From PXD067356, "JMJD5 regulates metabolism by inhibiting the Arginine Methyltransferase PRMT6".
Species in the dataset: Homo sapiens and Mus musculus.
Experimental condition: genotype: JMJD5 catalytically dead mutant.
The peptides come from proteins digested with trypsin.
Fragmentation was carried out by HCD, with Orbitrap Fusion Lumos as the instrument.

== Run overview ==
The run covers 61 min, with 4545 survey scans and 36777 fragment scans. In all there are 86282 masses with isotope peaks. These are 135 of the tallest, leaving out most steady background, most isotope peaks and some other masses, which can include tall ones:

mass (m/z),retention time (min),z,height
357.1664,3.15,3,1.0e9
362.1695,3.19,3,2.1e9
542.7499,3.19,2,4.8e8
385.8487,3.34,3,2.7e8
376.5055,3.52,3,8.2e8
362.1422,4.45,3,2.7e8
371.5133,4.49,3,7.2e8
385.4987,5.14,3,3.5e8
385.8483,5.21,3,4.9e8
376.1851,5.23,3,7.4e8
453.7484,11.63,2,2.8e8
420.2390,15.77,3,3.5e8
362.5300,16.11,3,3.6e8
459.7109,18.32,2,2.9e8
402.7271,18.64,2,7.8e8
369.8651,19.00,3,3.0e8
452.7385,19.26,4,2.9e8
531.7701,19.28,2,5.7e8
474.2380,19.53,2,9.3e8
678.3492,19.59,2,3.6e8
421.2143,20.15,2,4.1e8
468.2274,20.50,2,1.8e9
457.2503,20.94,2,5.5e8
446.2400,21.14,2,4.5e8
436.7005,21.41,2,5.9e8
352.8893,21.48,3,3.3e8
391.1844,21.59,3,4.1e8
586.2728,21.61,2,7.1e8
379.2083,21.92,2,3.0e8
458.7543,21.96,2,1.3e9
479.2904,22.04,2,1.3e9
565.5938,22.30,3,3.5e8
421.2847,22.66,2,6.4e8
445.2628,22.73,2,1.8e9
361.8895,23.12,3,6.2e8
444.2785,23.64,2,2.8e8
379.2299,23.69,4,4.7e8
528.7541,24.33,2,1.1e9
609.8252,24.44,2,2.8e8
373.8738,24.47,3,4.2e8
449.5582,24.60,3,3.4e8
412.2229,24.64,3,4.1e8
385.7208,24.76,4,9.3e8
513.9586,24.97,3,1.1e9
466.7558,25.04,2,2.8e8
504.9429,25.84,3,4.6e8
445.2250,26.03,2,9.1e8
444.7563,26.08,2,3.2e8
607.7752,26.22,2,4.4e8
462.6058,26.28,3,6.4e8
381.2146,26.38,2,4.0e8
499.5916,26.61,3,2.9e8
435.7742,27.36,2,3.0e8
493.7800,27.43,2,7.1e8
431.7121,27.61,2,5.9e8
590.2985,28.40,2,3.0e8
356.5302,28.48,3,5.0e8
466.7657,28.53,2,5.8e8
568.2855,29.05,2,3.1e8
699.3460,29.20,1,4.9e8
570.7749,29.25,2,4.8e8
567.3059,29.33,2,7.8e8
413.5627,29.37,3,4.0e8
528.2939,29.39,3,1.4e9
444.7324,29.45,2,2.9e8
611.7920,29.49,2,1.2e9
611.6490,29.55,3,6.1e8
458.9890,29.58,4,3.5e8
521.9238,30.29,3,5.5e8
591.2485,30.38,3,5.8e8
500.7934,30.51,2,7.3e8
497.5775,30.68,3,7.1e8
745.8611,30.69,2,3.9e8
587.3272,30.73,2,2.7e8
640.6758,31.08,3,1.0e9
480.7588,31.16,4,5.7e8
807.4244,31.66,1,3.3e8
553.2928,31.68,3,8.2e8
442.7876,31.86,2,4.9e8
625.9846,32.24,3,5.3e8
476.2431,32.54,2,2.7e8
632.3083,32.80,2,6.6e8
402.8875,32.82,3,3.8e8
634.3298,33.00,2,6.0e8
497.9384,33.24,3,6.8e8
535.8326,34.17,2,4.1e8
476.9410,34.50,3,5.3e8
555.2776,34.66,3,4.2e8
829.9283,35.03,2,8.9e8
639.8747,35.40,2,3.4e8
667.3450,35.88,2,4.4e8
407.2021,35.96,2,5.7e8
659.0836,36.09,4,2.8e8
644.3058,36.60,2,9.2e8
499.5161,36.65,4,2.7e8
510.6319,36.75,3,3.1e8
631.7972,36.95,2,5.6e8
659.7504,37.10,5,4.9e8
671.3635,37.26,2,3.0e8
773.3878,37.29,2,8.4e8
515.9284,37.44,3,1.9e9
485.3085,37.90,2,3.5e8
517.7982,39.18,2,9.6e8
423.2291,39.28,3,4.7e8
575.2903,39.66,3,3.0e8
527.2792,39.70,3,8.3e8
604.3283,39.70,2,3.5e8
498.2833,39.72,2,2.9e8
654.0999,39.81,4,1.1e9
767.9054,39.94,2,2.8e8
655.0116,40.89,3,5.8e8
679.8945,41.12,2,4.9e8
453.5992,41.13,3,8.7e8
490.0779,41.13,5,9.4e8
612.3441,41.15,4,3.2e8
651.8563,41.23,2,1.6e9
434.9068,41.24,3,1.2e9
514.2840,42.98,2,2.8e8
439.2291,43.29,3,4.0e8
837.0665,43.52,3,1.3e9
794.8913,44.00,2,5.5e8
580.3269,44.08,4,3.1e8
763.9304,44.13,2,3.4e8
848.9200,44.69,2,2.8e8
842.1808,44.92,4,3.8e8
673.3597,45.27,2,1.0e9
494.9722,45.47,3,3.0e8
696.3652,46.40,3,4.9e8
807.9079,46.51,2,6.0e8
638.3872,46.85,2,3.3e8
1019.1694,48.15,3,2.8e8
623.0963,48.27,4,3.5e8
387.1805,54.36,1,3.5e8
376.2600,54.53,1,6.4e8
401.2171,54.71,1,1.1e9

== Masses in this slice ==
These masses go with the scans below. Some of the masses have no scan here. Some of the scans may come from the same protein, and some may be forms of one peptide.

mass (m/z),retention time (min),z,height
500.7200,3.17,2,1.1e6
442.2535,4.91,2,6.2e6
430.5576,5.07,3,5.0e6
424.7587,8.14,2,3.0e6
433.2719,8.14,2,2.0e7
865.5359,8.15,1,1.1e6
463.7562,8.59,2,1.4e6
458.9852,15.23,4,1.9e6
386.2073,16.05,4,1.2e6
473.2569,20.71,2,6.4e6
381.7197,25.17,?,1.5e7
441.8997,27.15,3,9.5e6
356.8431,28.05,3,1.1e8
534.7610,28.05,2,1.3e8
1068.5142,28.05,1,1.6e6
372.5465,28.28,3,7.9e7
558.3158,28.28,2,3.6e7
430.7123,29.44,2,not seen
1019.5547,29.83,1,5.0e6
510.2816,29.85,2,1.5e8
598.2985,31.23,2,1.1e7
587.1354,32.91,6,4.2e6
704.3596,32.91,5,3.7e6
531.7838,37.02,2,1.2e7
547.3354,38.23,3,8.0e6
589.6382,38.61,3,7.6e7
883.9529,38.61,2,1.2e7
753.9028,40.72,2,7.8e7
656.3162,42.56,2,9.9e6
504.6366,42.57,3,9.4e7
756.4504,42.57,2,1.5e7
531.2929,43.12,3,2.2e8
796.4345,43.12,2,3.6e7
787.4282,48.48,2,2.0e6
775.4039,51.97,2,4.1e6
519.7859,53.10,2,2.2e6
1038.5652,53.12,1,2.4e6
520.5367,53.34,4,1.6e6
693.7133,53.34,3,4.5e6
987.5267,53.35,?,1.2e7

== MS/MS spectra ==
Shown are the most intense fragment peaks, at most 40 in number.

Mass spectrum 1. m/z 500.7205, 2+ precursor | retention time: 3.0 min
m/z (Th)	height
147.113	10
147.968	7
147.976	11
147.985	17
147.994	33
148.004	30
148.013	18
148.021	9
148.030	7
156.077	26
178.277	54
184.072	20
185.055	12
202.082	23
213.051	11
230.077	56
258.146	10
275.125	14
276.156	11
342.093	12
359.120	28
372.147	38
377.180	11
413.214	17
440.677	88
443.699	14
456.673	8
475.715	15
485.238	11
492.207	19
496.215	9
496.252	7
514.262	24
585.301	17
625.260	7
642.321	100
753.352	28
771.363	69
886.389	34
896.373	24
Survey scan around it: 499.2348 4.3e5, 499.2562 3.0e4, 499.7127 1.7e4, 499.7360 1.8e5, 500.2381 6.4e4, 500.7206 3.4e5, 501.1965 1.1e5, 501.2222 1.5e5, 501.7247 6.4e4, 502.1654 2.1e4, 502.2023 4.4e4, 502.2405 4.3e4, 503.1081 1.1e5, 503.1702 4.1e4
Putative peptide: NDEGATHEK (prob. 99%)
From: AP-3 complex subunit delta-1 (AP3D1, O14617)
Fragment assignments:
147.113	y_1
202.082	a_2
213.051	b_2-NH3
230.077	b_2
258.146	y_2-H2O
276.156	y_2
342.093	b_3-NH3
359.120	b_3
377.180	y_7-H2O 2+
413.214	y_3
443.699	y_8 2+
492.207	precursor-NH3 2+
496.252	y_4-H2O
514.262	y_4
585.301	y_5
642.321	y_6
753.352	y_7-H2O
771.363	y_7
886.389	y_8

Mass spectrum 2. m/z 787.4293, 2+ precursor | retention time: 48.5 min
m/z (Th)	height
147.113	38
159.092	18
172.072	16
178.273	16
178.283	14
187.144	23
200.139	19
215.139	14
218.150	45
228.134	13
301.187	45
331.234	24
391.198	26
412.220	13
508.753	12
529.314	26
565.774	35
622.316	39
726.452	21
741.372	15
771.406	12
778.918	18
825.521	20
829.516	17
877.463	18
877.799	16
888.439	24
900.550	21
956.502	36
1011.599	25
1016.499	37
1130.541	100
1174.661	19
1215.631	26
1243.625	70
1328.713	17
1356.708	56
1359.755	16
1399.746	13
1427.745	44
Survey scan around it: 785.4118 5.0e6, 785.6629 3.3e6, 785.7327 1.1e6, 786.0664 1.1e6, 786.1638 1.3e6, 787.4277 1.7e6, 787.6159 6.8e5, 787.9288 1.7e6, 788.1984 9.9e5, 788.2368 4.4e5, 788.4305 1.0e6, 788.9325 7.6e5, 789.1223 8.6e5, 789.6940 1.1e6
Putative peptide: VDGIRMS[-18.0106]FQNLLAK (prob. 80%)
From: AP-3 complex subunit delta-1 (AP3D1, O14617), if the peptide is right
Fragment assignments:
147.113	y_1
200.139	y_2-H2O
218.150	y_2
228.134	int. NL
331.234	y_3
508.753	b_9 2+
565.774	b_10 2+
622.316	b_11 2+
741.372	b_7
778.918	precursor-NH3 2+
888.439	b_8
1016.499	b_9
1130.541	b_10
1215.631	a_11
1243.625	b_11
1328.713	a_12
1356.708	b_12
1359.755	y_12
1399.746	a_13
1427.745	b_13

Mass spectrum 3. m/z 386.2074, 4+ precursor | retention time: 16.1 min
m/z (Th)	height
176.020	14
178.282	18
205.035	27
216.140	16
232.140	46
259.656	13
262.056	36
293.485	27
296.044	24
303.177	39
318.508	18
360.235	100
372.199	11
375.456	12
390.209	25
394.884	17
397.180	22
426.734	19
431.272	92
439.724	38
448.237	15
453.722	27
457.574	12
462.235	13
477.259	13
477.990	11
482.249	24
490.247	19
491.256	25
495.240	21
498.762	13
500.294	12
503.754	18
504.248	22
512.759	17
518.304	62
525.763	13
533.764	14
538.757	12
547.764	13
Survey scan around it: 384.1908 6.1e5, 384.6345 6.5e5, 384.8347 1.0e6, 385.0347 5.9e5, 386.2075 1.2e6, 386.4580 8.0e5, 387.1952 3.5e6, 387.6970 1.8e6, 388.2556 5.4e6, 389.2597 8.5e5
Putative peptide: none found

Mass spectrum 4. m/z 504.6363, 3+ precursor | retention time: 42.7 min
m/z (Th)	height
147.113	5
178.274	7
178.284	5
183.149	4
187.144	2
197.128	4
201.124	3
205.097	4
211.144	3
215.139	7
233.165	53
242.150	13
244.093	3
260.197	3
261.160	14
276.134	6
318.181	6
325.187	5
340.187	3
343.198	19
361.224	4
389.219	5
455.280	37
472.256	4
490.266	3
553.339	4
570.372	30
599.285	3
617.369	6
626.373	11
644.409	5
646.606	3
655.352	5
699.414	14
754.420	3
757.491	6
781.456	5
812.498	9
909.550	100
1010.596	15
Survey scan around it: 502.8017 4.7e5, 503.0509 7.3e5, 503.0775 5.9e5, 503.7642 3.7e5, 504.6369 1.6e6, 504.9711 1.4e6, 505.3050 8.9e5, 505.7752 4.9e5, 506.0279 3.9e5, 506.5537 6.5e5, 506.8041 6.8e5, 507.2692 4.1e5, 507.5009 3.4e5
Putative peptide: LFGALTPLEPRLGK (prob. 99%)
From: AP-3 complex subunit delta-1 (AP3D1, O14617)
Fragment assignments:
147.113	y_1
183.149	int. PL-CO
187.144	int. LT-CO
197.128	int. LT-H2O
205.097	int. FG
211.144	int. PL
215.139	int. LT
233.165	a_2
242.150	int. GAL
261.160	b_2
276.134	int. FGA
318.181	b_3
340.187	int. PLE
343.198	int. GALT
361.224	a_4
389.219	b_4
455.280	y_8 2+
570.372	y_5
617.369	y_12-H2O 2+
626.373	y_12 2+
699.414	y_6
812.498	y_7
909.550	y_8
1010.596	y_9

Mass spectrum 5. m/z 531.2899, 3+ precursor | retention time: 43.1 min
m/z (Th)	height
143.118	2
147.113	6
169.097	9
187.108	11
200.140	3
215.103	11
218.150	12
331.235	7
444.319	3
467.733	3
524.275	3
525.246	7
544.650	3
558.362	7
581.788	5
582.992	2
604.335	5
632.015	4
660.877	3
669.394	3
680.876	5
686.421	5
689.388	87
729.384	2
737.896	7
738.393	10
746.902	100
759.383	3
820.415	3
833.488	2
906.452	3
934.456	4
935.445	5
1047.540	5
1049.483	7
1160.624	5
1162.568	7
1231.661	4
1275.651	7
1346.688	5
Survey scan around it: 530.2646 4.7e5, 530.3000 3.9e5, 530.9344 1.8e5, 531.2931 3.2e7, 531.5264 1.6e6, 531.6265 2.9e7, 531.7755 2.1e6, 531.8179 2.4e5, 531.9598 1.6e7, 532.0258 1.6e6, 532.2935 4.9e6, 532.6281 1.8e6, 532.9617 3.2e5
Putative peptide: VDGIRMSFQNLLAK (prob. 99%)
From: AP-3 complex subunit delta-1 (AP3D1, O14617)
Fragment assignments:
147.113	y_1
187.108	a_2
200.140	y_2-H2O
215.103	b_2
218.150	y_2
331.235	y_3
444.319	y_4
558.362	y_5
604.335	y_10 2+
660.877	y_11 2+
669.394	y_6-NH3
680.876	y_12-NH3 2+
686.421	y_6
689.388	y_12 2+
737.896	y_13-H2O 2+
738.393	y_13-NH3 2+
746.902	y_13 2+
759.383	b_7
833.488	y_7
906.452	b_8

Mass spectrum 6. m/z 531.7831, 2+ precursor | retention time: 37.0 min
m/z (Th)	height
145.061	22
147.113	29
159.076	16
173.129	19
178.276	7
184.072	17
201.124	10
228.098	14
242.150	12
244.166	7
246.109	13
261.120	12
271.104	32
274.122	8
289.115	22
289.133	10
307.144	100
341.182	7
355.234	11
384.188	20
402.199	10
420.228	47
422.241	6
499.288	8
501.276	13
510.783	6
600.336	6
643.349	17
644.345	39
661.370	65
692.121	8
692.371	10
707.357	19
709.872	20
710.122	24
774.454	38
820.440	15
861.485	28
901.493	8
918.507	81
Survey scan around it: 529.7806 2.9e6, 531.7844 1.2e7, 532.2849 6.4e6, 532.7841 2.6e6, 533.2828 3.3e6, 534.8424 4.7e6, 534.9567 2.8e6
Putative peptide: [+43.0058]-TGSLQLIC[+57.0215]K (prob. 90%)
From: E3 ubiquitin-protein ligase ZFP91 (ZFP91, Q96JP5)
Fragment assignments:
145.061	b_1
147.113	y_1
173.129	int. SL-CO
184.072	b_2-H2O
201.124	int. SL
242.150	int. LQ
261.120	a_3
271.104	b_3-H2O
274.122	int. IC[+57.0215]
289.115	b_3
289.133	y_2-H2O
307.144	y_2
355.234	int. LQL
384.188	b_4-H2O
402.199	b_4
420.228	y_3
422.241	y_7-H2O 2+
644.345	y_5-NH3
661.370	y_5
774.454	y_6
861.485	y_7
918.507	y_8

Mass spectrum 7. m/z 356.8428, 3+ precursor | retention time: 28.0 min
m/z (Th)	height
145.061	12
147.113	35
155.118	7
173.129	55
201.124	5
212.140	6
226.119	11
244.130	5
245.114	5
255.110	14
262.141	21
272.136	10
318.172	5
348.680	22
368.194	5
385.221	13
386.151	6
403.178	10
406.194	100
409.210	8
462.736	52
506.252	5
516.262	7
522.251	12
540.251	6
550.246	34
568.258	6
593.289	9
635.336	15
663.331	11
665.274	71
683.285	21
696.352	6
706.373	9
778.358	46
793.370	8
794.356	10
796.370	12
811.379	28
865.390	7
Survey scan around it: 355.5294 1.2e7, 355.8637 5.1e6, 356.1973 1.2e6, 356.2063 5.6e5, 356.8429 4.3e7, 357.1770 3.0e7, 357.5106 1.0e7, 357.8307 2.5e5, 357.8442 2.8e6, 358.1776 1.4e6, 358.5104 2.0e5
Putative peptide: GSIDRMFDK (prob. 99%)
From: AP-3 complex subunit delta-1 (AP3D1, O14617)
Fragment assignments:
145.061	b_2
147.113	y_1
173.129	int. SI-CO
201.124	int. SI
244.130	y_2-H2O
245.114	y_2-NH3
262.141	y_2
272.136	int. DR
348.680	y_5 2+
385.221	int. IDR
403.178	int. DRM
406.194	y_6 2+
409.210	y_3
462.736	y_7 2+
506.252	y_8 2+
516.262	int. IDRM
540.251	y_4
550.246	int. DRMF
696.352	y_5
793.370	y_6-H2O
794.356	y_6-NH3
811.379	y_6

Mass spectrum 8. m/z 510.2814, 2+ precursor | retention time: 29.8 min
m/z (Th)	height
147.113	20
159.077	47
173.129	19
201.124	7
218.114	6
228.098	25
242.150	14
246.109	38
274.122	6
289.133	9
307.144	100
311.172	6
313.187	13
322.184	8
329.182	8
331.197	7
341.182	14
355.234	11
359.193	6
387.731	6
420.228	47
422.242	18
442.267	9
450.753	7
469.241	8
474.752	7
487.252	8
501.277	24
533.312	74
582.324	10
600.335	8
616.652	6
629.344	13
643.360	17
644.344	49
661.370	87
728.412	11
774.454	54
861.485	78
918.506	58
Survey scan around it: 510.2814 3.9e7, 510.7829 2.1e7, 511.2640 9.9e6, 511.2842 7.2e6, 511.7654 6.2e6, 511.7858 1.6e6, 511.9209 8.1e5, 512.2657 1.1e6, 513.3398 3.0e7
Against scan 6, this peptide measures about 43.00 Da lighter. Recurring here: that scan's y_1, y_2, y_3, y_5, y_6, y_7 and y_8. Shifted by that mass: that scan's b_3 to 246.109, b_4 to 359.193.
Putative peptide: TGSLQLIC[+57.0215]K (prob. 99%)
From: E3 ubiquitin-protein ligase ZFP91 (ZFP91, Q96JP5)
Fragment assignments:
147.113	y_1
159.077	b_2
173.129	int. SL-CO
201.124	int. SL
218.114	a_3
228.098	b_3-H2O
242.150	int. LQ
246.109	b_3
274.122	int. IC[+57.0215]
289.133	y_2-H2O
307.144	y_2
311.172	int. SLQ-H2O
329.182	int. SLQ
331.197	a_4
341.182	b_4-H2O
355.234	int. LQL
359.193	b_4
387.731	y_6 2+
420.228	y_3
422.242	y_7-H2O 2+
442.267	int. SLQL
450.753	y_8-H2O 2+
469.241	b_5-H2O
487.252	b_5
501.277	precursor-H2O 2+
533.312	y_4
582.324	b_6-H2O
600.335	b_6
644.344	y_5-NH3
661.370	y_5
774.454	y_6
861.485	y_7
918.506	y_8

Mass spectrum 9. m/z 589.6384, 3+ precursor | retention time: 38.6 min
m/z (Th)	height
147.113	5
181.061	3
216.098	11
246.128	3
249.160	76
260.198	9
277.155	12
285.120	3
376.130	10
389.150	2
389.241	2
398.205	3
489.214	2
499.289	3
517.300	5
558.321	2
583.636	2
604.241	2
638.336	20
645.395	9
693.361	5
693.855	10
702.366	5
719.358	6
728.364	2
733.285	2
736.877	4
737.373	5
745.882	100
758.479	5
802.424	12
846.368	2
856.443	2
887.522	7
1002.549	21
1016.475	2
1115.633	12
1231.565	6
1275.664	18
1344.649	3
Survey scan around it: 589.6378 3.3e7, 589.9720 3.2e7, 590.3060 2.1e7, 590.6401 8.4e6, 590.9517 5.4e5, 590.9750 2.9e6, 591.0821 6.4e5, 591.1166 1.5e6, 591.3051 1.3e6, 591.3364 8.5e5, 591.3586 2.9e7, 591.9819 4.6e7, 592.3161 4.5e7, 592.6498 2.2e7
Putative peptide: YISQC[+57.0215]IDEIKQELK (prob. 99%)
From: AP-3 complex subunit delta-1 (AP3D1, O14617)
Fragment assignments:
147.113	y_1
216.098	int. SQ
249.160	a_2
260.198	y_2
277.155	b_2
376.130	int. SQC[+57.0215]
389.150	int. C[+57.0215]ID
389.241	y_3
489.214	int. ISQC[+57.0215]
499.289	y_4-H2O
517.300	y_4
558.321	y_9 2+
583.636	precursor-H2O 3+
638.336	y_10 2+
645.395	y_5
693.361	y_11-H2O 2+
693.855	y_11-NH3 2+
702.366	y_11 2+
736.877	y_12-H2O 2+
737.373	y_12-NH3 2+
745.882	y_12 2+
758.479	y_6
802.424	y_13 2+
887.522	y_7
1002.549	y_8
1115.633	y_9
1275.664	y_10

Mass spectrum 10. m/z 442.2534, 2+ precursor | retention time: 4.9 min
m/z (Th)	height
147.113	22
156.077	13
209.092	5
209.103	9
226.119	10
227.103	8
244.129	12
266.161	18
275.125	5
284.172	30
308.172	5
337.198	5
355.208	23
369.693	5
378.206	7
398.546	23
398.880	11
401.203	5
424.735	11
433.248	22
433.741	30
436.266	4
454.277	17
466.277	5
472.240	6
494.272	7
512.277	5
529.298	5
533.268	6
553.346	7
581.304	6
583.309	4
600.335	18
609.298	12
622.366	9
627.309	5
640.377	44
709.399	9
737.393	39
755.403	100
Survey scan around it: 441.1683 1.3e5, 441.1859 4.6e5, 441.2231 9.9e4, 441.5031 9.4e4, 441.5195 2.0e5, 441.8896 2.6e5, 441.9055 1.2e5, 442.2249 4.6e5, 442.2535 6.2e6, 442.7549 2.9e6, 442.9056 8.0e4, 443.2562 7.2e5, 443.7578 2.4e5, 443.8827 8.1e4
Putative peptide: KDSVVAHK (prob. 99%)
From: E3 ubiquitin-protein ligase ZFP91 (ZFP91, Q96JP5)
Fragment assignments:
147.113	y_1
209.103	int. AH
226.119	b_2-H2O
227.103	b_2-NH3
244.129	b_2
266.161	y_2-H2O
284.172	y_2
308.172	int. VAH
337.198	y_3-H2O
355.208	y_3
369.693	y_7-NH3 2+
378.206	y_7 2+
401.203	int. DSVV
433.248	precursor-H2O 2+
433.741	precursor-NH3 2+
436.266	y_4-H2O
454.277	y_4
529.298	b_5
553.346	y_5
583.309	b_6-NH3
600.335	b_6
622.366	y_6-H2O
640.377	y_6
709.399	a_7
737.393	b_7
755.403	y_7

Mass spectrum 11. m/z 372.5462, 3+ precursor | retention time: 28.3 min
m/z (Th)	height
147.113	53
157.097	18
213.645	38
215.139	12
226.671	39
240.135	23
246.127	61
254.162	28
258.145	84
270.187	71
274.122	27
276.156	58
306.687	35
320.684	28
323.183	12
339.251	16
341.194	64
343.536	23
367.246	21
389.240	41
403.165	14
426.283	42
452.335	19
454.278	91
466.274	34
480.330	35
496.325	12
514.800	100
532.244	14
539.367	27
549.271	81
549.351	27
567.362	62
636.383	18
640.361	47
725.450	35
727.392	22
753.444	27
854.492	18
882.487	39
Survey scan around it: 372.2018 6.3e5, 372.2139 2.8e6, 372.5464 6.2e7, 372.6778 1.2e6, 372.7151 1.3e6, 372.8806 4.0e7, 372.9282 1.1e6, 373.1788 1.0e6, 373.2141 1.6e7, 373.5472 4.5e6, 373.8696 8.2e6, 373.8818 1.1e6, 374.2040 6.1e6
Putative peptide: SPRLLC[+57.0215]IEK (prob. 99%)
From: E3 ubiquitin-protein ligase ZFP91 (ZFP91, Q96JP5)
Fragment assignments:
147.113	y_1
157.097	a_2
246.127	int. LC[+57.0215]-CO
254.162	int. PR
258.145	y_2-H2O
274.122	int. LC[+57.0215]
276.156	y_2
323.183	b_3-H2O
341.194	b_3
343.536	y_8 3+
367.246	int. PRL
389.240	y_3
403.165	int. C[+57.0215]IE
426.283	a_4
454.278	b_4
466.274	y_7 2+
480.330	int. PRLL
514.800	y_8 2+
532.244	y_4-NH3
539.367	a_5
549.271	y_4
549.351	b_5-H2O
567.362	b_5
640.361	int. PRLLC[+57.0215]
727.392	b_6
753.444	int. PRLLC[+57.0215]I

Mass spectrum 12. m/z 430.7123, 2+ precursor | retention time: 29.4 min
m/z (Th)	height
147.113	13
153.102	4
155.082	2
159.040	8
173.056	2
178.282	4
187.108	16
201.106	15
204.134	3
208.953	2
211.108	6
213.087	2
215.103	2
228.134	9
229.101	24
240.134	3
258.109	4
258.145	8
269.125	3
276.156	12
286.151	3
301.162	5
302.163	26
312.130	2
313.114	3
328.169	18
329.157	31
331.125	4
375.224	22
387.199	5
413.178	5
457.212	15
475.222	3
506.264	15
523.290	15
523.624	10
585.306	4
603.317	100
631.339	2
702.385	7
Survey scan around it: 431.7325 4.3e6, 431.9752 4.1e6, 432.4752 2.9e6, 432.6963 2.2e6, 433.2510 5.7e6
Putative peptide: [+43.0058]-DVPMVEK (prob. 90%)
From: AP-3 complex subunit delta-1 (AP3D1, O14617)
Fragment assignments:
147.113	y_1
159.040	b_1
201.106	int. PM-CO
229.101	int. PM
258.109	b_2
258.145	y_2-H2O
276.156	y_2
302.163	y_5 2+
328.169	int. VPM
375.224	y_3
457.212	int. PMVE
506.264	y_4
585.306	y_5-H2O
603.317	y_5
702.385	y_6

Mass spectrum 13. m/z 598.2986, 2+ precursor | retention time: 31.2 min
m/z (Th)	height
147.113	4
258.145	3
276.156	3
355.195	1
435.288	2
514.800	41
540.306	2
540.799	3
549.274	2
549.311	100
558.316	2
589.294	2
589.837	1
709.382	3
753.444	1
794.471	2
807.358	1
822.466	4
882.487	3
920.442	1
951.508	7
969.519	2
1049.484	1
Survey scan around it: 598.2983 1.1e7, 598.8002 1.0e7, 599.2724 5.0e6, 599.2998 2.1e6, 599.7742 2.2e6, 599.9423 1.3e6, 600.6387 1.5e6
Relative to scan 11, this peptide measures about 79.97 Da heavier. Shared peaks include that scan's y_1, y_2, y_4 and y_8 2+. Moved by the same mass: scan 11's b_6 to 807.358.
Putative peptide: S[+79.9663]PRLLC[+57.0215]IEK (prob. 99%)
From: E3 ubiquitin-protein ligase ZFP91 (ZFP91, Q96JP5)
Fragment assignments:
147.113	y_1
258.145	y_2-H2O
276.156	y_2
355.195	b_6-H3PO4 2+
514.800	y_8 2+
549.274	y_4
549.311	precursor-H3PO4 2+
589.294	precursor-H2O 2+
709.382	b_6-H3PO4
753.444	int. PRLLC[+57.0215]I
807.358	b_6
822.466	b_7-H3PO4
920.442	b_7
951.508	b_8-H3PO4
1049.484	b_8

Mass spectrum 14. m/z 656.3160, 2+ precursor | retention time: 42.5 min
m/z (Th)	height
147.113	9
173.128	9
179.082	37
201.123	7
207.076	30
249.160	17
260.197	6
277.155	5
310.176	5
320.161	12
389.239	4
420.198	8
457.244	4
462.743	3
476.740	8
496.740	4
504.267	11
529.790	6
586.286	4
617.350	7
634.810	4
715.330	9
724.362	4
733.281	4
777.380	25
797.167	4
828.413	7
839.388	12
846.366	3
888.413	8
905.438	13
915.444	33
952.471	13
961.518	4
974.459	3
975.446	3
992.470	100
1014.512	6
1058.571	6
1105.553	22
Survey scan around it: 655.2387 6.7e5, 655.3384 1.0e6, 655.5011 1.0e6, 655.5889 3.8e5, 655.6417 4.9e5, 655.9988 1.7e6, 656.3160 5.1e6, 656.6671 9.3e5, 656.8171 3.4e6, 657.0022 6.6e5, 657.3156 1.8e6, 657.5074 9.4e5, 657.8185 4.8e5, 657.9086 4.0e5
Compared with scan 9, the neutral mass is about 455.28 Da lighter. Shared peaks include that scan's y_1, y_2 and y_3.
Putative peptide: [+43.0058]-YISQC[+57.0215]IDEIK (prob. 70%)
From: AP-3 complex subunit delta-1 (AP3D1, O14617), if the peptide is right
Fragment assignments:
147.113	y_1
173.128	int. IS-CO
179.082	a_1
201.123	int. IS
207.076	b_1
260.197	y_2
320.161	b_2
389.239	y_3
496.740	y_8 2+
504.267	y_4
617.350	y_5
777.380	y_6
888.413	y_7-NH3
905.438	y_7
974.459	y_8-H2O
975.446	y_8-NH3
992.470	y_8
1105.553	y_9

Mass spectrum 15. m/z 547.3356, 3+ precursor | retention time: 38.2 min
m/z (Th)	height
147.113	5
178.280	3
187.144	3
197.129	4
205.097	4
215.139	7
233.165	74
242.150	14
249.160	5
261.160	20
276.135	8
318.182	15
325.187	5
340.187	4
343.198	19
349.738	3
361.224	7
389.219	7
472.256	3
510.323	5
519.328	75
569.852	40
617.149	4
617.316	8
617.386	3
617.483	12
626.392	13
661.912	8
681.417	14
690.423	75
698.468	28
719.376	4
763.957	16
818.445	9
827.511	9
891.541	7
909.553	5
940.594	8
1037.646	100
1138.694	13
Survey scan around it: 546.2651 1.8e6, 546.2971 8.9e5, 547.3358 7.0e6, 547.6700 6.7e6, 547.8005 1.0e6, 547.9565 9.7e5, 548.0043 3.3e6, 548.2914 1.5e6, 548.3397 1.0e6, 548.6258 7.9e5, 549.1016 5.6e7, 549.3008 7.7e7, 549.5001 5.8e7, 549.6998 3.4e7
Against scan 4, the neutral mass is about 128.10 Da heavier. Recurring here: that scan's b_2, b_3, b_4 and y_1. Shifted by that mass, divided by the ion's charge: that scan's y_5 to 698.468 (y_6 here), y_6 to 827.511 (y_7 here), y_7 to 940.594 (y_8 here), y_8 to 1037.646 (y_9 here), y_8 2+ to 519.328 (y_9 2+ here).
Putative peptide: LFGALTPLEPRLGKK (prob. 99%)
From: AP-3 complex subunit delta-1 (AP3D1, O14617)
Fragment assignments:
147.113	y_1
187.144	int. LT-CO
197.129	int. LT-H2O
205.097	int. FG
215.139	int. LT
233.165	a_2
242.150	int. GAL
261.160	b_2
276.135	int. FGA
318.182	b_3
340.187	int. PLE
343.198	int. GALT
349.738	y_6 2+
361.224	a_4
389.219	b_4
510.323	y_9-H2O 2+
519.328	y_9 2+
569.852	y_10 2+
617.386	y_11-H2O 2+
626.392	y_11 2+
661.912	y_12 2+
681.417	y_13-H2O 2+
690.423	y_13 2+
698.468	y_6
763.957	y_14 2+
827.511	y_7
940.594	y_8
1037.646	y_9
1138.694	y_10

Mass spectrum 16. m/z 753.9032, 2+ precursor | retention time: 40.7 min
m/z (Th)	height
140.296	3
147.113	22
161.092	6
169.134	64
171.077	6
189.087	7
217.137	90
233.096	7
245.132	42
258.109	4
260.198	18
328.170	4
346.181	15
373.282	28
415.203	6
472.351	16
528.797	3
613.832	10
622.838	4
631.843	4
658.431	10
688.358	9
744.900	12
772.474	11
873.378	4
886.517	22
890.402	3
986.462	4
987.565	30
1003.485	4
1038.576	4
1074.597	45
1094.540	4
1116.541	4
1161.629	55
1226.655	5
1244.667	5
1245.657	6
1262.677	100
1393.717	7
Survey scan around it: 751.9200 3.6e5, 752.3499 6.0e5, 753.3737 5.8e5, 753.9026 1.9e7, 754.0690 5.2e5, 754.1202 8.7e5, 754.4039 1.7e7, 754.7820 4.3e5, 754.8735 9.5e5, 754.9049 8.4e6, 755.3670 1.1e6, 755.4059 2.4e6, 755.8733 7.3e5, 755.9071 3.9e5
Putative peptide: LMTSSTNNWVLIK (prob. 99%)
From: AP-3 complex subunit delta-1 (AP3D1, O14617)
Fragment assignments:
147.113	y_1
161.092	int. TS-CO
171.077	int. TS-H2O
189.087	int. TS
217.137	a_2
233.096	int. MT
245.132	b_2
260.198	y_2
328.170	b_3-H2O
346.181	b_3
373.282	y_3
415.203	b_4-H2O
472.351	y_4
528.797	y_9-H2O 2+
622.838	y_11-H2O 2+
631.843	y_11 2+
658.431	y_5
688.358	y_12-H2O 2+
744.900	precursor-H2O 2+
772.474	y_6
886.517	y_7
987.565	y_8
1074.597	y_9
1161.629	y_10
1244.667	y_11-H2O
1245.657	y_11-NH3
1262.677	y_11
1393.717	y_12

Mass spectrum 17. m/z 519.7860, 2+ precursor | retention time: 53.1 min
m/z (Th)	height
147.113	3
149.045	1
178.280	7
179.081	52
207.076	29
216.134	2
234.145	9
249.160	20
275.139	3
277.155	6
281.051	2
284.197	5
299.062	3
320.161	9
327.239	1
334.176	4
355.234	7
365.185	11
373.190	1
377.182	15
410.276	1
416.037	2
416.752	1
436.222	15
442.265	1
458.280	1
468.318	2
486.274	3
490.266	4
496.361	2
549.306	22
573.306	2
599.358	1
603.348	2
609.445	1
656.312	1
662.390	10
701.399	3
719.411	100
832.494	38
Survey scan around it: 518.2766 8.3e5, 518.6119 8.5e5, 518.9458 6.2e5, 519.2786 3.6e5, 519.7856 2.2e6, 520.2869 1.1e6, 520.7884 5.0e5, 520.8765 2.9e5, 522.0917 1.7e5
Putative peptide: [+43.0058]-YLGLLAMSK (prob. 90%)
From: AP-3 complex subunit delta-1 (AP3D1, O14617)
Fragment assignments:
147.113	y_1
179.081	a_1
207.076	b_1
216.134	y_2-H2O
234.145	y_2
284.197	int. LGL
320.161	b_2
355.234	int. GLLA
365.185	y_3
377.182	b_3
416.752	y_8 2+
436.222	y_4
490.266	b_4
549.306	y_5
603.348	b_5
662.390	y_6
701.399	y_7-H2O
719.411	y_7
832.494	y_8

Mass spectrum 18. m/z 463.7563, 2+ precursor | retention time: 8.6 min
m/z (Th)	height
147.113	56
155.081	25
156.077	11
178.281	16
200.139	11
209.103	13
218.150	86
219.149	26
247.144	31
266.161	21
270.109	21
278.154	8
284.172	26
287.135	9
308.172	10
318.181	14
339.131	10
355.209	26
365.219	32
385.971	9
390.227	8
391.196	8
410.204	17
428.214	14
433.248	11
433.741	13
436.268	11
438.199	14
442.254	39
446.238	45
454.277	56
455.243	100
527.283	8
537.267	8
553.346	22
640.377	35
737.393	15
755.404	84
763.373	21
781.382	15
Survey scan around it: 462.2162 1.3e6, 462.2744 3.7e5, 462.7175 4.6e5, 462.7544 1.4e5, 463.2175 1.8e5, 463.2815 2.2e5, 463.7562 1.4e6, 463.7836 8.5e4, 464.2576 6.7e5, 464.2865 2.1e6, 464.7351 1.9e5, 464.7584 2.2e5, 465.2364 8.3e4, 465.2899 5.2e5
Relative to scan 10, this peptide measures about 43.01 Da heavier. The peaks in common include that scan's y_1, y_2, y_3, y_4, y_5, y_6 and y_7. Shifted by that mass: that scan's b_2 to 287.135.
Putative peptide: [+43.0058]-KDSVVAHK (prob. 90%)
From: E3 ubiquitin-protein ligase ZFP91 (ZFP91, Q96JP5)
Fragment assignments:
147.113	y_1
209.103	int. AH
266.161	y_2-H2O
270.109	b_2-NH3
284.172	y_2
287.135	b_2
308.172	int. VAH
355.209	y_3
436.268	y_4-H2O
454.277	y_4
455.243	precursor-NH3 2+
553.346	y_5
640.377	y_6
737.393	y_7-H2O
755.404	y_7
763.373	b_7-NH3

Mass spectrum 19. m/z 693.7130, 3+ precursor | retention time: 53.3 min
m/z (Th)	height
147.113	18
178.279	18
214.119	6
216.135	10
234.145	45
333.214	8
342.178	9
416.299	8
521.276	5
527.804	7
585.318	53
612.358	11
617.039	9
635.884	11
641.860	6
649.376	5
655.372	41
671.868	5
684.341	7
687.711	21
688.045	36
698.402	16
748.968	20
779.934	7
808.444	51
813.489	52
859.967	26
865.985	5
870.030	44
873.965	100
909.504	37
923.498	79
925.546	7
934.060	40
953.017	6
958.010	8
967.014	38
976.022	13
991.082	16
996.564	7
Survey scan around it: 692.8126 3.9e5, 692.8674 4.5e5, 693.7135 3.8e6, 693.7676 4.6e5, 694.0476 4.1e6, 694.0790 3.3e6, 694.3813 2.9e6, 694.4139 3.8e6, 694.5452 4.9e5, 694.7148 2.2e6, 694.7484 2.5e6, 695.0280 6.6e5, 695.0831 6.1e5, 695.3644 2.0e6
Putative peptide: DESIRLRALDLLYGMVSK (prob. 99%)
From: AP-3 complex subunit delta-1 (AP3D1, O14617)
Fragment assignments:
147.113	y_1
216.135	y_2-H2O
234.145	y_2
333.214	y_3
521.276	y_5
527.804	b_9 2+
585.318	b_10 2+
612.358	y_16 3+
641.860	b_11 2+
655.372	y_17 3+
684.341	y_6
687.711	precursor-H2O 3+
688.045	precursor-NH3 3+
698.402	b_12 2+
779.934	b_13 2+
808.444	b_14 2+
873.965	b_15 2+
923.498	b_16 2+
958.010	b_17-H2O 2+
967.014	b_17 2+

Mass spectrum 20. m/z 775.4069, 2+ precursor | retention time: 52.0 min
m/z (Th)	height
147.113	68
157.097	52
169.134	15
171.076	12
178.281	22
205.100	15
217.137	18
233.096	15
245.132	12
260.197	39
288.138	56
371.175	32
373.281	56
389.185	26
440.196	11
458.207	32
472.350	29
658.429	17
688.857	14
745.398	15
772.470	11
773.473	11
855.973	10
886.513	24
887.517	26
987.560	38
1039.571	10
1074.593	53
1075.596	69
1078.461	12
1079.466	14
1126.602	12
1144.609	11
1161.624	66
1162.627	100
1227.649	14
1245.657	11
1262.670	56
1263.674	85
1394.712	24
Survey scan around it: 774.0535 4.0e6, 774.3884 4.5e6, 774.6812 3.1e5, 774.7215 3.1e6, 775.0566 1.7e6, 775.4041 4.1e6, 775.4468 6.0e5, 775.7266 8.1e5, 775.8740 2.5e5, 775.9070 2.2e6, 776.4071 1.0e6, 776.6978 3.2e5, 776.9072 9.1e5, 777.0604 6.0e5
Compared with scan 16, the neutral mass is about 43.01 Da heavier. Shared peaks include scan 16's y_4, y_5, y_6, y_7, y_8, y_9, y_10 and y_11. Shifted by that mass: scan 16's b_2 to 288.138, b_3 to 389.185.
Putative peptide: [+43.0058]-LMTSSTNNWVLIK (prob. 85%)
From: AP-3 complex subunit delta-1 (AP3D1, O14617)
Fragment assignments:
147.113	y_1
157.097	b_1
205.100	int. MT-CO
233.096	int. MT
260.197	y_2
288.138	b_2
371.175	b_3-H2O
373.281	y_3
389.185	b_3
458.207	b_4-H2O
472.350	y_4
658.429	y_5
772.470	y_6
773.473	y_6 iso1
886.513	y_7
887.517	y_7 iso1
987.560	y_8
1074.593	y_9
1075.596	y_9 iso1
1078.461	b_9
1079.466	b_9 iso1
1144.609	y_10-NH3
1161.624	y_10
1245.657	y_11-NH3
1262.670	y_11
1263.674	y_11 iso1

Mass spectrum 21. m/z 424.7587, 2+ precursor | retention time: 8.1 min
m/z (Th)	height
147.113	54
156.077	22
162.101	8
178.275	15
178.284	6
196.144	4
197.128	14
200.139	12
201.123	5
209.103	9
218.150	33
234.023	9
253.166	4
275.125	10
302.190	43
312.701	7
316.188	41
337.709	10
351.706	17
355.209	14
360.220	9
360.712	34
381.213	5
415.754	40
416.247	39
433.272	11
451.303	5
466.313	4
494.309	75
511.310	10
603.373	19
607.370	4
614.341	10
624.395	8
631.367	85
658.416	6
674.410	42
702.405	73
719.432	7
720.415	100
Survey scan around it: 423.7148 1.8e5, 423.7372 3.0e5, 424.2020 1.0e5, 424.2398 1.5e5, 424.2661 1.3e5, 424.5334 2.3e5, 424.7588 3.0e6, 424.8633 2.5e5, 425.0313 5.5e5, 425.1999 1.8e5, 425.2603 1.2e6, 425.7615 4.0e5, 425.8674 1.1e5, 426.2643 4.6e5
Putative peptide: [-17.0265]-QLLRHAK (prob. 99%)
From: E3 ubiquitin-protein ligase ZFP91 (ZFP91, Q96JP5)
Fragment assignments:
147.113	y_1
197.128	a_2
200.139	y_2-H2O
201.123	y_2-NH3
209.103	int. HA
218.150	y_2
312.701	y_5 2+
316.188	b_5 2+
351.706	b_6 2+
355.209	y_3
415.754	precursor-H2O 2+
416.247	precursor-NH3 2+
466.313	a_4
494.309	b_4
511.310	y_4
603.373	a_5
607.370	y_5-NH3
614.341	b_5-NH3
624.395	y_5
631.367	b_5
674.410	a_6
702.405	b_6

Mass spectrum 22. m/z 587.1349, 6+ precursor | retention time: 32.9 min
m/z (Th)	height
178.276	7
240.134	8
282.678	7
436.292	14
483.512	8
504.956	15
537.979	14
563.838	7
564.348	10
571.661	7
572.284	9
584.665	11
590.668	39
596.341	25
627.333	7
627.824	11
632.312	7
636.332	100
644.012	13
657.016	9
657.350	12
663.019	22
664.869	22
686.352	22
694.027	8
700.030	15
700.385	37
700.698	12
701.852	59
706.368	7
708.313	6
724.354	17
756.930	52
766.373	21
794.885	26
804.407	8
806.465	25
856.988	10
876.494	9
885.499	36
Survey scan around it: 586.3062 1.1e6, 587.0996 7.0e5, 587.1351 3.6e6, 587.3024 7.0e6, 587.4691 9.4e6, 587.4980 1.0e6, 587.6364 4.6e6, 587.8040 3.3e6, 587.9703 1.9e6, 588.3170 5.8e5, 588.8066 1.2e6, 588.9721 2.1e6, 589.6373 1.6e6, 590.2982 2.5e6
Putative peptide: KPPIQYVRC[+57.0215]EMEGC[+57.0215]GTVLAHPRYLQHHIK (prob. 90%)
From: E3 ubiquitin-protein ligase ZFP91 (ZFP91, Q96JP5)
Fragment assignments:
282.678	b_5 2+
436.292	b_4
504.956	y_12 3+
537.979	y_13 3+
564.348	b_5
571.661	y_14 3+
590.668	y_15 3+
596.341	y_9 2+
627.824	b_10-NH3 2+
636.332	b_10 2+
644.012	y_16 3+
663.019	y_17 3+
664.869	y_10 2+
700.385	y_11 2+
701.852	b_11 2+
756.930	y_12 2+
766.373	b_12 2+
794.885	b_13 2+
806.465	y_13 2+
856.988	y_14 2+
876.494	y_15-H2O 2+
885.499	y_15 2+

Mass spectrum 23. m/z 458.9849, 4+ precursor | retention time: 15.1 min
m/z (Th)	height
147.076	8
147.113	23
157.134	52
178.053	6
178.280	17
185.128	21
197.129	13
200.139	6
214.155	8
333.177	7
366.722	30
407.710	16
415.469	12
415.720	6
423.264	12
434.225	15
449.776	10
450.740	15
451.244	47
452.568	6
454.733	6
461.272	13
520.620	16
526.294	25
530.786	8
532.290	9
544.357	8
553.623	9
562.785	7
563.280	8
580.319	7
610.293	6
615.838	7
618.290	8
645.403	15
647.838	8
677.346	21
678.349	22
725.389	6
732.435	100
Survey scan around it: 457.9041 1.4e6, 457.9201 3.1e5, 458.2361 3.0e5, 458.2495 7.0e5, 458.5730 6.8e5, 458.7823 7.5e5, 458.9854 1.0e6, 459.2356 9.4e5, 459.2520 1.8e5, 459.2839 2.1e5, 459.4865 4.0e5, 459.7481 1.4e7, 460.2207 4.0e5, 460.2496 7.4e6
Putative peptide: SSHNLAVHRM[+15.9949]IHTGEK (prob. 80%) or SSHNLAVH[+15.9949]RMIHTGEK (prob. 5%) or SSHNLAVHRMIH[+15.9949]TGEK (prob. 5%)
From: E3 ubiquitin-protein ligase ZFP91 (ZFP91, Q96JP5)
Fragment assignments for the first candidate:
147.076	a_2
147.113	y_1
333.177	y_3
415.469	y_14 4+
415.720	y_14 4+ iso1
434.225	y_4
454.733	precursor-NH3 4+
530.786	y_9-CH4SO 2+
553.623	y_14 3+
562.785	y_9 2+
610.293	b_6
615.838	y_11-CH4SO 2+
647.838	y_11 2+

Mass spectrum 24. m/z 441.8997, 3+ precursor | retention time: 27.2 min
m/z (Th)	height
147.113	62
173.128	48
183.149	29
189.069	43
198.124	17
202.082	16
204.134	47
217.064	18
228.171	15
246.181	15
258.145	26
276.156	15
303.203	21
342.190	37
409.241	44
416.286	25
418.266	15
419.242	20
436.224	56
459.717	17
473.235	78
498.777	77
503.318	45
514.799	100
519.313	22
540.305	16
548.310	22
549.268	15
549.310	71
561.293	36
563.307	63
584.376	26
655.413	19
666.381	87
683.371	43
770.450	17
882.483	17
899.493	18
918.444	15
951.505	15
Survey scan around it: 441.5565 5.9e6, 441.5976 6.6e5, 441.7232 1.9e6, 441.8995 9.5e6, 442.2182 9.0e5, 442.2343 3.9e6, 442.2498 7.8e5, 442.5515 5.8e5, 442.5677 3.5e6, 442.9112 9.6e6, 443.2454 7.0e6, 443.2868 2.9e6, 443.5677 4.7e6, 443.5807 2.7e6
Relative to scan 13, the neutral mass is about 128.09 Da heavier. Shared peaks include scan 13's y_1, y_2, y_4 and y_8 2+.
Putative peptide: KS[+79.9663]PRLLC[+57.0215]IEK (prob. 99%)
From: E3 ubiquitin-protein ligase ZFP91 (ZFP91, Q96JP5)
Fragment assignments:
147.113	y_1
198.124	b_2-H3PO4
258.145	y_2-H2O
276.156	y_2
409.241	precursor-H3PO4 3+
419.242	b_7-H3PO4 2+
436.224	precursor-NH3 3+
459.717	b_7-NH3 2+
514.799	y_8 2+
540.305	b_9-H3PO4 2+
549.268	y_4
549.310	y_9-H3PO4 2+
918.444	b_7-NH3

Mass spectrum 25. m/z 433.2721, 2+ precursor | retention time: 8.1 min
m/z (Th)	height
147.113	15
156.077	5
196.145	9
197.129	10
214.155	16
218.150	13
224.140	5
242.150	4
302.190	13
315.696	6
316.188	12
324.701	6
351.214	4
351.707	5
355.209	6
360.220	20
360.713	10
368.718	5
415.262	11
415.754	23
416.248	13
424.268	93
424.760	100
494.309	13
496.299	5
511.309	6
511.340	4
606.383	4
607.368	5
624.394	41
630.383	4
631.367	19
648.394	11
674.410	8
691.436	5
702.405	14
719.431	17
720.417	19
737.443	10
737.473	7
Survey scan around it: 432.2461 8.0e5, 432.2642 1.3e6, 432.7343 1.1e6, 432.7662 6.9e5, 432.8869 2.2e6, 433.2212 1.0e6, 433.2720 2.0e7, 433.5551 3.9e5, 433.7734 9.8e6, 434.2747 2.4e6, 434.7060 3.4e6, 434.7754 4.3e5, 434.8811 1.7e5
Relative to scan 21, this peptide measures about 17.03 Da heavier. Recurring here: scan 21's y_1, y_2, y_3, y_4 and y_5. Moved by the same mass, divided by the ion's charge: that scan's b_4 to 511.340, b_5 to 648.394, b_5 2+ to 324.701, b_6 to 719.431, b_6 2+ to 360.220.
Putative peptide: QLLRHAK (prob. 99%)
From: E3 ubiquitin-protein ligase ZFP91 (ZFP91, Q96JP5)
Fragment assignments:
147.113	y_1
214.155	a_2
218.150	y_2
224.140	b_2-H2O
242.150	b_2
315.696	b_5-H2O 2+
316.188	b_5-NH3 2+
324.701	b_5 2+
351.214	b_6-H2O 2+
351.707	b_6-NH3 2+
355.209	y_3
360.220	b_6 2+
424.268	precursor-H2O 2+
424.760	precursor-NH3 2+
494.309	b_4-NH3
511.309	y_4
511.340	b_4
607.368	y_5-NH3
624.394	y_5
630.383	b_5-H2O
631.367	b_5-NH3
648.394	b_5
691.436	a_6
702.405	b_6-NH3
719.431	b_6
737.473	y_6

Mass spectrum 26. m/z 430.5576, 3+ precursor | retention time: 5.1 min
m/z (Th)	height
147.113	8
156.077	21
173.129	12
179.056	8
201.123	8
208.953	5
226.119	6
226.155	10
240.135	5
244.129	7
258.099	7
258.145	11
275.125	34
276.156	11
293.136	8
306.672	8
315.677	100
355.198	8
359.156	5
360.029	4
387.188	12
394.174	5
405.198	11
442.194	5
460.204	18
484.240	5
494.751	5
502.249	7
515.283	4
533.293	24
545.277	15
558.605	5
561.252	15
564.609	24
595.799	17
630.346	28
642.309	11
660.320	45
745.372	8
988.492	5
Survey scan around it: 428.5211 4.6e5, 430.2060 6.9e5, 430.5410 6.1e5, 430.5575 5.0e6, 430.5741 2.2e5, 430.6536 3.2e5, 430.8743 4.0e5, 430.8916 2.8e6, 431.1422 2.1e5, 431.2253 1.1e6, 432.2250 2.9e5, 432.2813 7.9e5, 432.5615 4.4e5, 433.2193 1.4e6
Putative peptide: VTTDKDPKEEK (prob. 99%)
From: E3 ubiquitin-protein ligase ZFP91 (ZFP91, Q96JP5)
Fragment assignments:
147.113	y_1
173.129	a_2
201.123	b_2
226.155	int. PK
244.129	int. DK
258.145	y_2-H2O
276.156	y_2
306.672	y_5-H2O 2+
315.677	y_5 2+
355.198	int. PKE
359.156	int. DKD
387.188	y_3-H2O
405.198	y_3
460.204	int. TDKD
484.240	int. PKEE
494.751	y_8 2+
515.283	y_4-H2O
533.293	y_4
545.277	y_9 2+
595.799	y_10 2+
630.346	y_5
642.309	b_6-H2O
660.320	b_6
745.372	y_6
988.492	y_8

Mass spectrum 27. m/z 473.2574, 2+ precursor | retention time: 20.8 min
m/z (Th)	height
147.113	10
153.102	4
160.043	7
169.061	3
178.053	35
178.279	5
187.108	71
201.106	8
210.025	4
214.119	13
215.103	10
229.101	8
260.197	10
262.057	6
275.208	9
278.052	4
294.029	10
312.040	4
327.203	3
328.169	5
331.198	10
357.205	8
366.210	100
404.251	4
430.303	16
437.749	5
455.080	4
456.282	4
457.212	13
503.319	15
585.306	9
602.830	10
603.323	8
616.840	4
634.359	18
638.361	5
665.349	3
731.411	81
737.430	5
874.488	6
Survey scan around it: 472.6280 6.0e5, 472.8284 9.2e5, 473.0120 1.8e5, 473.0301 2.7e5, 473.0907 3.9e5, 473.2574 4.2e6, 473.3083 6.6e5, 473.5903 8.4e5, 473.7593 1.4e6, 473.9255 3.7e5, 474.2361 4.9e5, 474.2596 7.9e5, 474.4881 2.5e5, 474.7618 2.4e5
Putative peptide: DVPMVEKK (prob. 99%)
From: AP-3 complex subunit delta-1 (AP3D1, O14617)
Fragment assignments:
147.113	y_1
187.108	a_2
201.106	int. PM-CO
215.103	b_2
229.101	int. PM
275.208	y_2
328.169	int. VPM
357.205	y_6-H2O 2+
366.210	y_6 2+
404.251	y_3
457.212	int. PMVE
503.319	y_4
585.306	int. PMVEK
634.359	y_5
731.411	y_6

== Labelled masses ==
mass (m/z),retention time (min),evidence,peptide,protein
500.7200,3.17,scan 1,NDEGATHEK,AP3D1
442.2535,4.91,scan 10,KDSVVAHK,ZFP91
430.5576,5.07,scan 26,VTTDKDPKEEK,ZFP91
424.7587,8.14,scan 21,[-17.0265]-QLLRHAK,ZFP91
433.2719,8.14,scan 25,QLLRHAK,ZFP91
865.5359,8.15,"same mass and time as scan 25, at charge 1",QLLRHAK,ZFP91
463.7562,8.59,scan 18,[+43.0058]-KDSVVAHK,ZFP91
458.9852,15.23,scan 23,SSHNLAVHRM[+15.9949]IHTGEK (site uncertain),ZFP91
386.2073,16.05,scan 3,no label,-
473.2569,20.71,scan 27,DVPMVEKK,AP3D1
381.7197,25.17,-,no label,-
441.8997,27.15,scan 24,KS[+79.9663]PRLLC[+57.0215]IEK,ZFP91
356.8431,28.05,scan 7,GSIDRMFDK,AP3D1
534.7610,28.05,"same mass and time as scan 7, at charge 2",GSIDRMFDK,AP3D1
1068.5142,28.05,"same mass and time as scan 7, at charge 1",GSIDRMFDK,AP3D1
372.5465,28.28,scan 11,SPRLLC[+57.0215]IEK,ZFP91
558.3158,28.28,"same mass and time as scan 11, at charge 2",SPRLLC[+57.0215]IEK,ZFP91
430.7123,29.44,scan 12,[+43.0058]-DVPMVEK,AP3D1
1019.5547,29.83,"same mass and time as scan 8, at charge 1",TGSLQLIC[+57.0215]K,ZFP91
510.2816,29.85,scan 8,TGSLQLIC[+57.0215]K,ZFP91
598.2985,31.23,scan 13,S[+79.9663]PRLLC[+57.0215]IEK,ZFP91
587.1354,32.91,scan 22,KPPIQYVRC[+57.0215]EMEGC[+57.0215]GTVLAHPRYLQHHIK,ZFP91
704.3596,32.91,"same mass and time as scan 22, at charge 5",KPPIQYVRC[+57.0215]EMEGC[+57.0215]GTVLAHPRYLQHHIK,ZFP91
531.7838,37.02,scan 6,[+43.0058]-TGSLQLIC[+57.0215]K,ZFP91
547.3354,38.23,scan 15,LFGALTPLEPRLGKK,AP3D1
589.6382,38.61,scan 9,YISQC[+57.0215]IDEIKQELK,AP3D1
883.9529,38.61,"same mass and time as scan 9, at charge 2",YISQC[+57.0215]IDEIKQELK,AP3D1
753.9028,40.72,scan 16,LMTSSTNNWVLIK,AP3D1
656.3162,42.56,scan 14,[+43.0058]-YISQC[+57.0215]IDEIK (uncertain),"AP3D1, if the peptide is right"
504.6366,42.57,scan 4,LFGALTPLEPRLGK,AP3D1
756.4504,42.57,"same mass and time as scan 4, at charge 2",LFGALTPLEPRLGK,AP3D1
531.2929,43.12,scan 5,VDGIRMSFQNLLAK,AP3D1
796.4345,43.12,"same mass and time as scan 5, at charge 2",VDGIRMSFQNLLAK,AP3D1
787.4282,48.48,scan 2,VDGIRMS[-18.0106]FQNLLAK (uncertain),"AP3D1, if the peptide is right"
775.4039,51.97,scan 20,[+43.0058]-LMTSSTNNWVLIK,AP3D1
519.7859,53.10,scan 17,[+43.0058]-YLGLLAMSK,AP3D1
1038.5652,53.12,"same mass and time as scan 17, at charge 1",[+43.0058]-YLGLLAMSK,AP3D1
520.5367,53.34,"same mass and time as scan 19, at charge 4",DESIRLRALDLLYGMVSK,AP3D1
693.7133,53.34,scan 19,DESIRLRALDLLYGMVSK,AP3D1
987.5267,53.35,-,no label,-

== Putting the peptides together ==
- Scans 1, 4, 5, 7, 9, 12, 15, 16, 17, 19, 20 and 27: 11 peptides of AP-3 complex subunit delta-1 (AP3D1, O14617). These scans cover residues 8-16, 35-48, 228-240, 244-258, 321-329, 353-370, 833-840, 1027-1035 and 1074-1087 of its 1153 residues. Scans 2 and 14 may belong here too.
- Scans 6, 8, 10, 11, 13, 18, 21, 22, 23, 24, 25 and 26: 8 peptides of E3 ubiquitin-protein ligase ZFP91 (ZFP91, Q96JP5). These scans cover residues 109-129, 175-183, 305-333, 358-364, 383-398 and 442-449 of its 570 residues.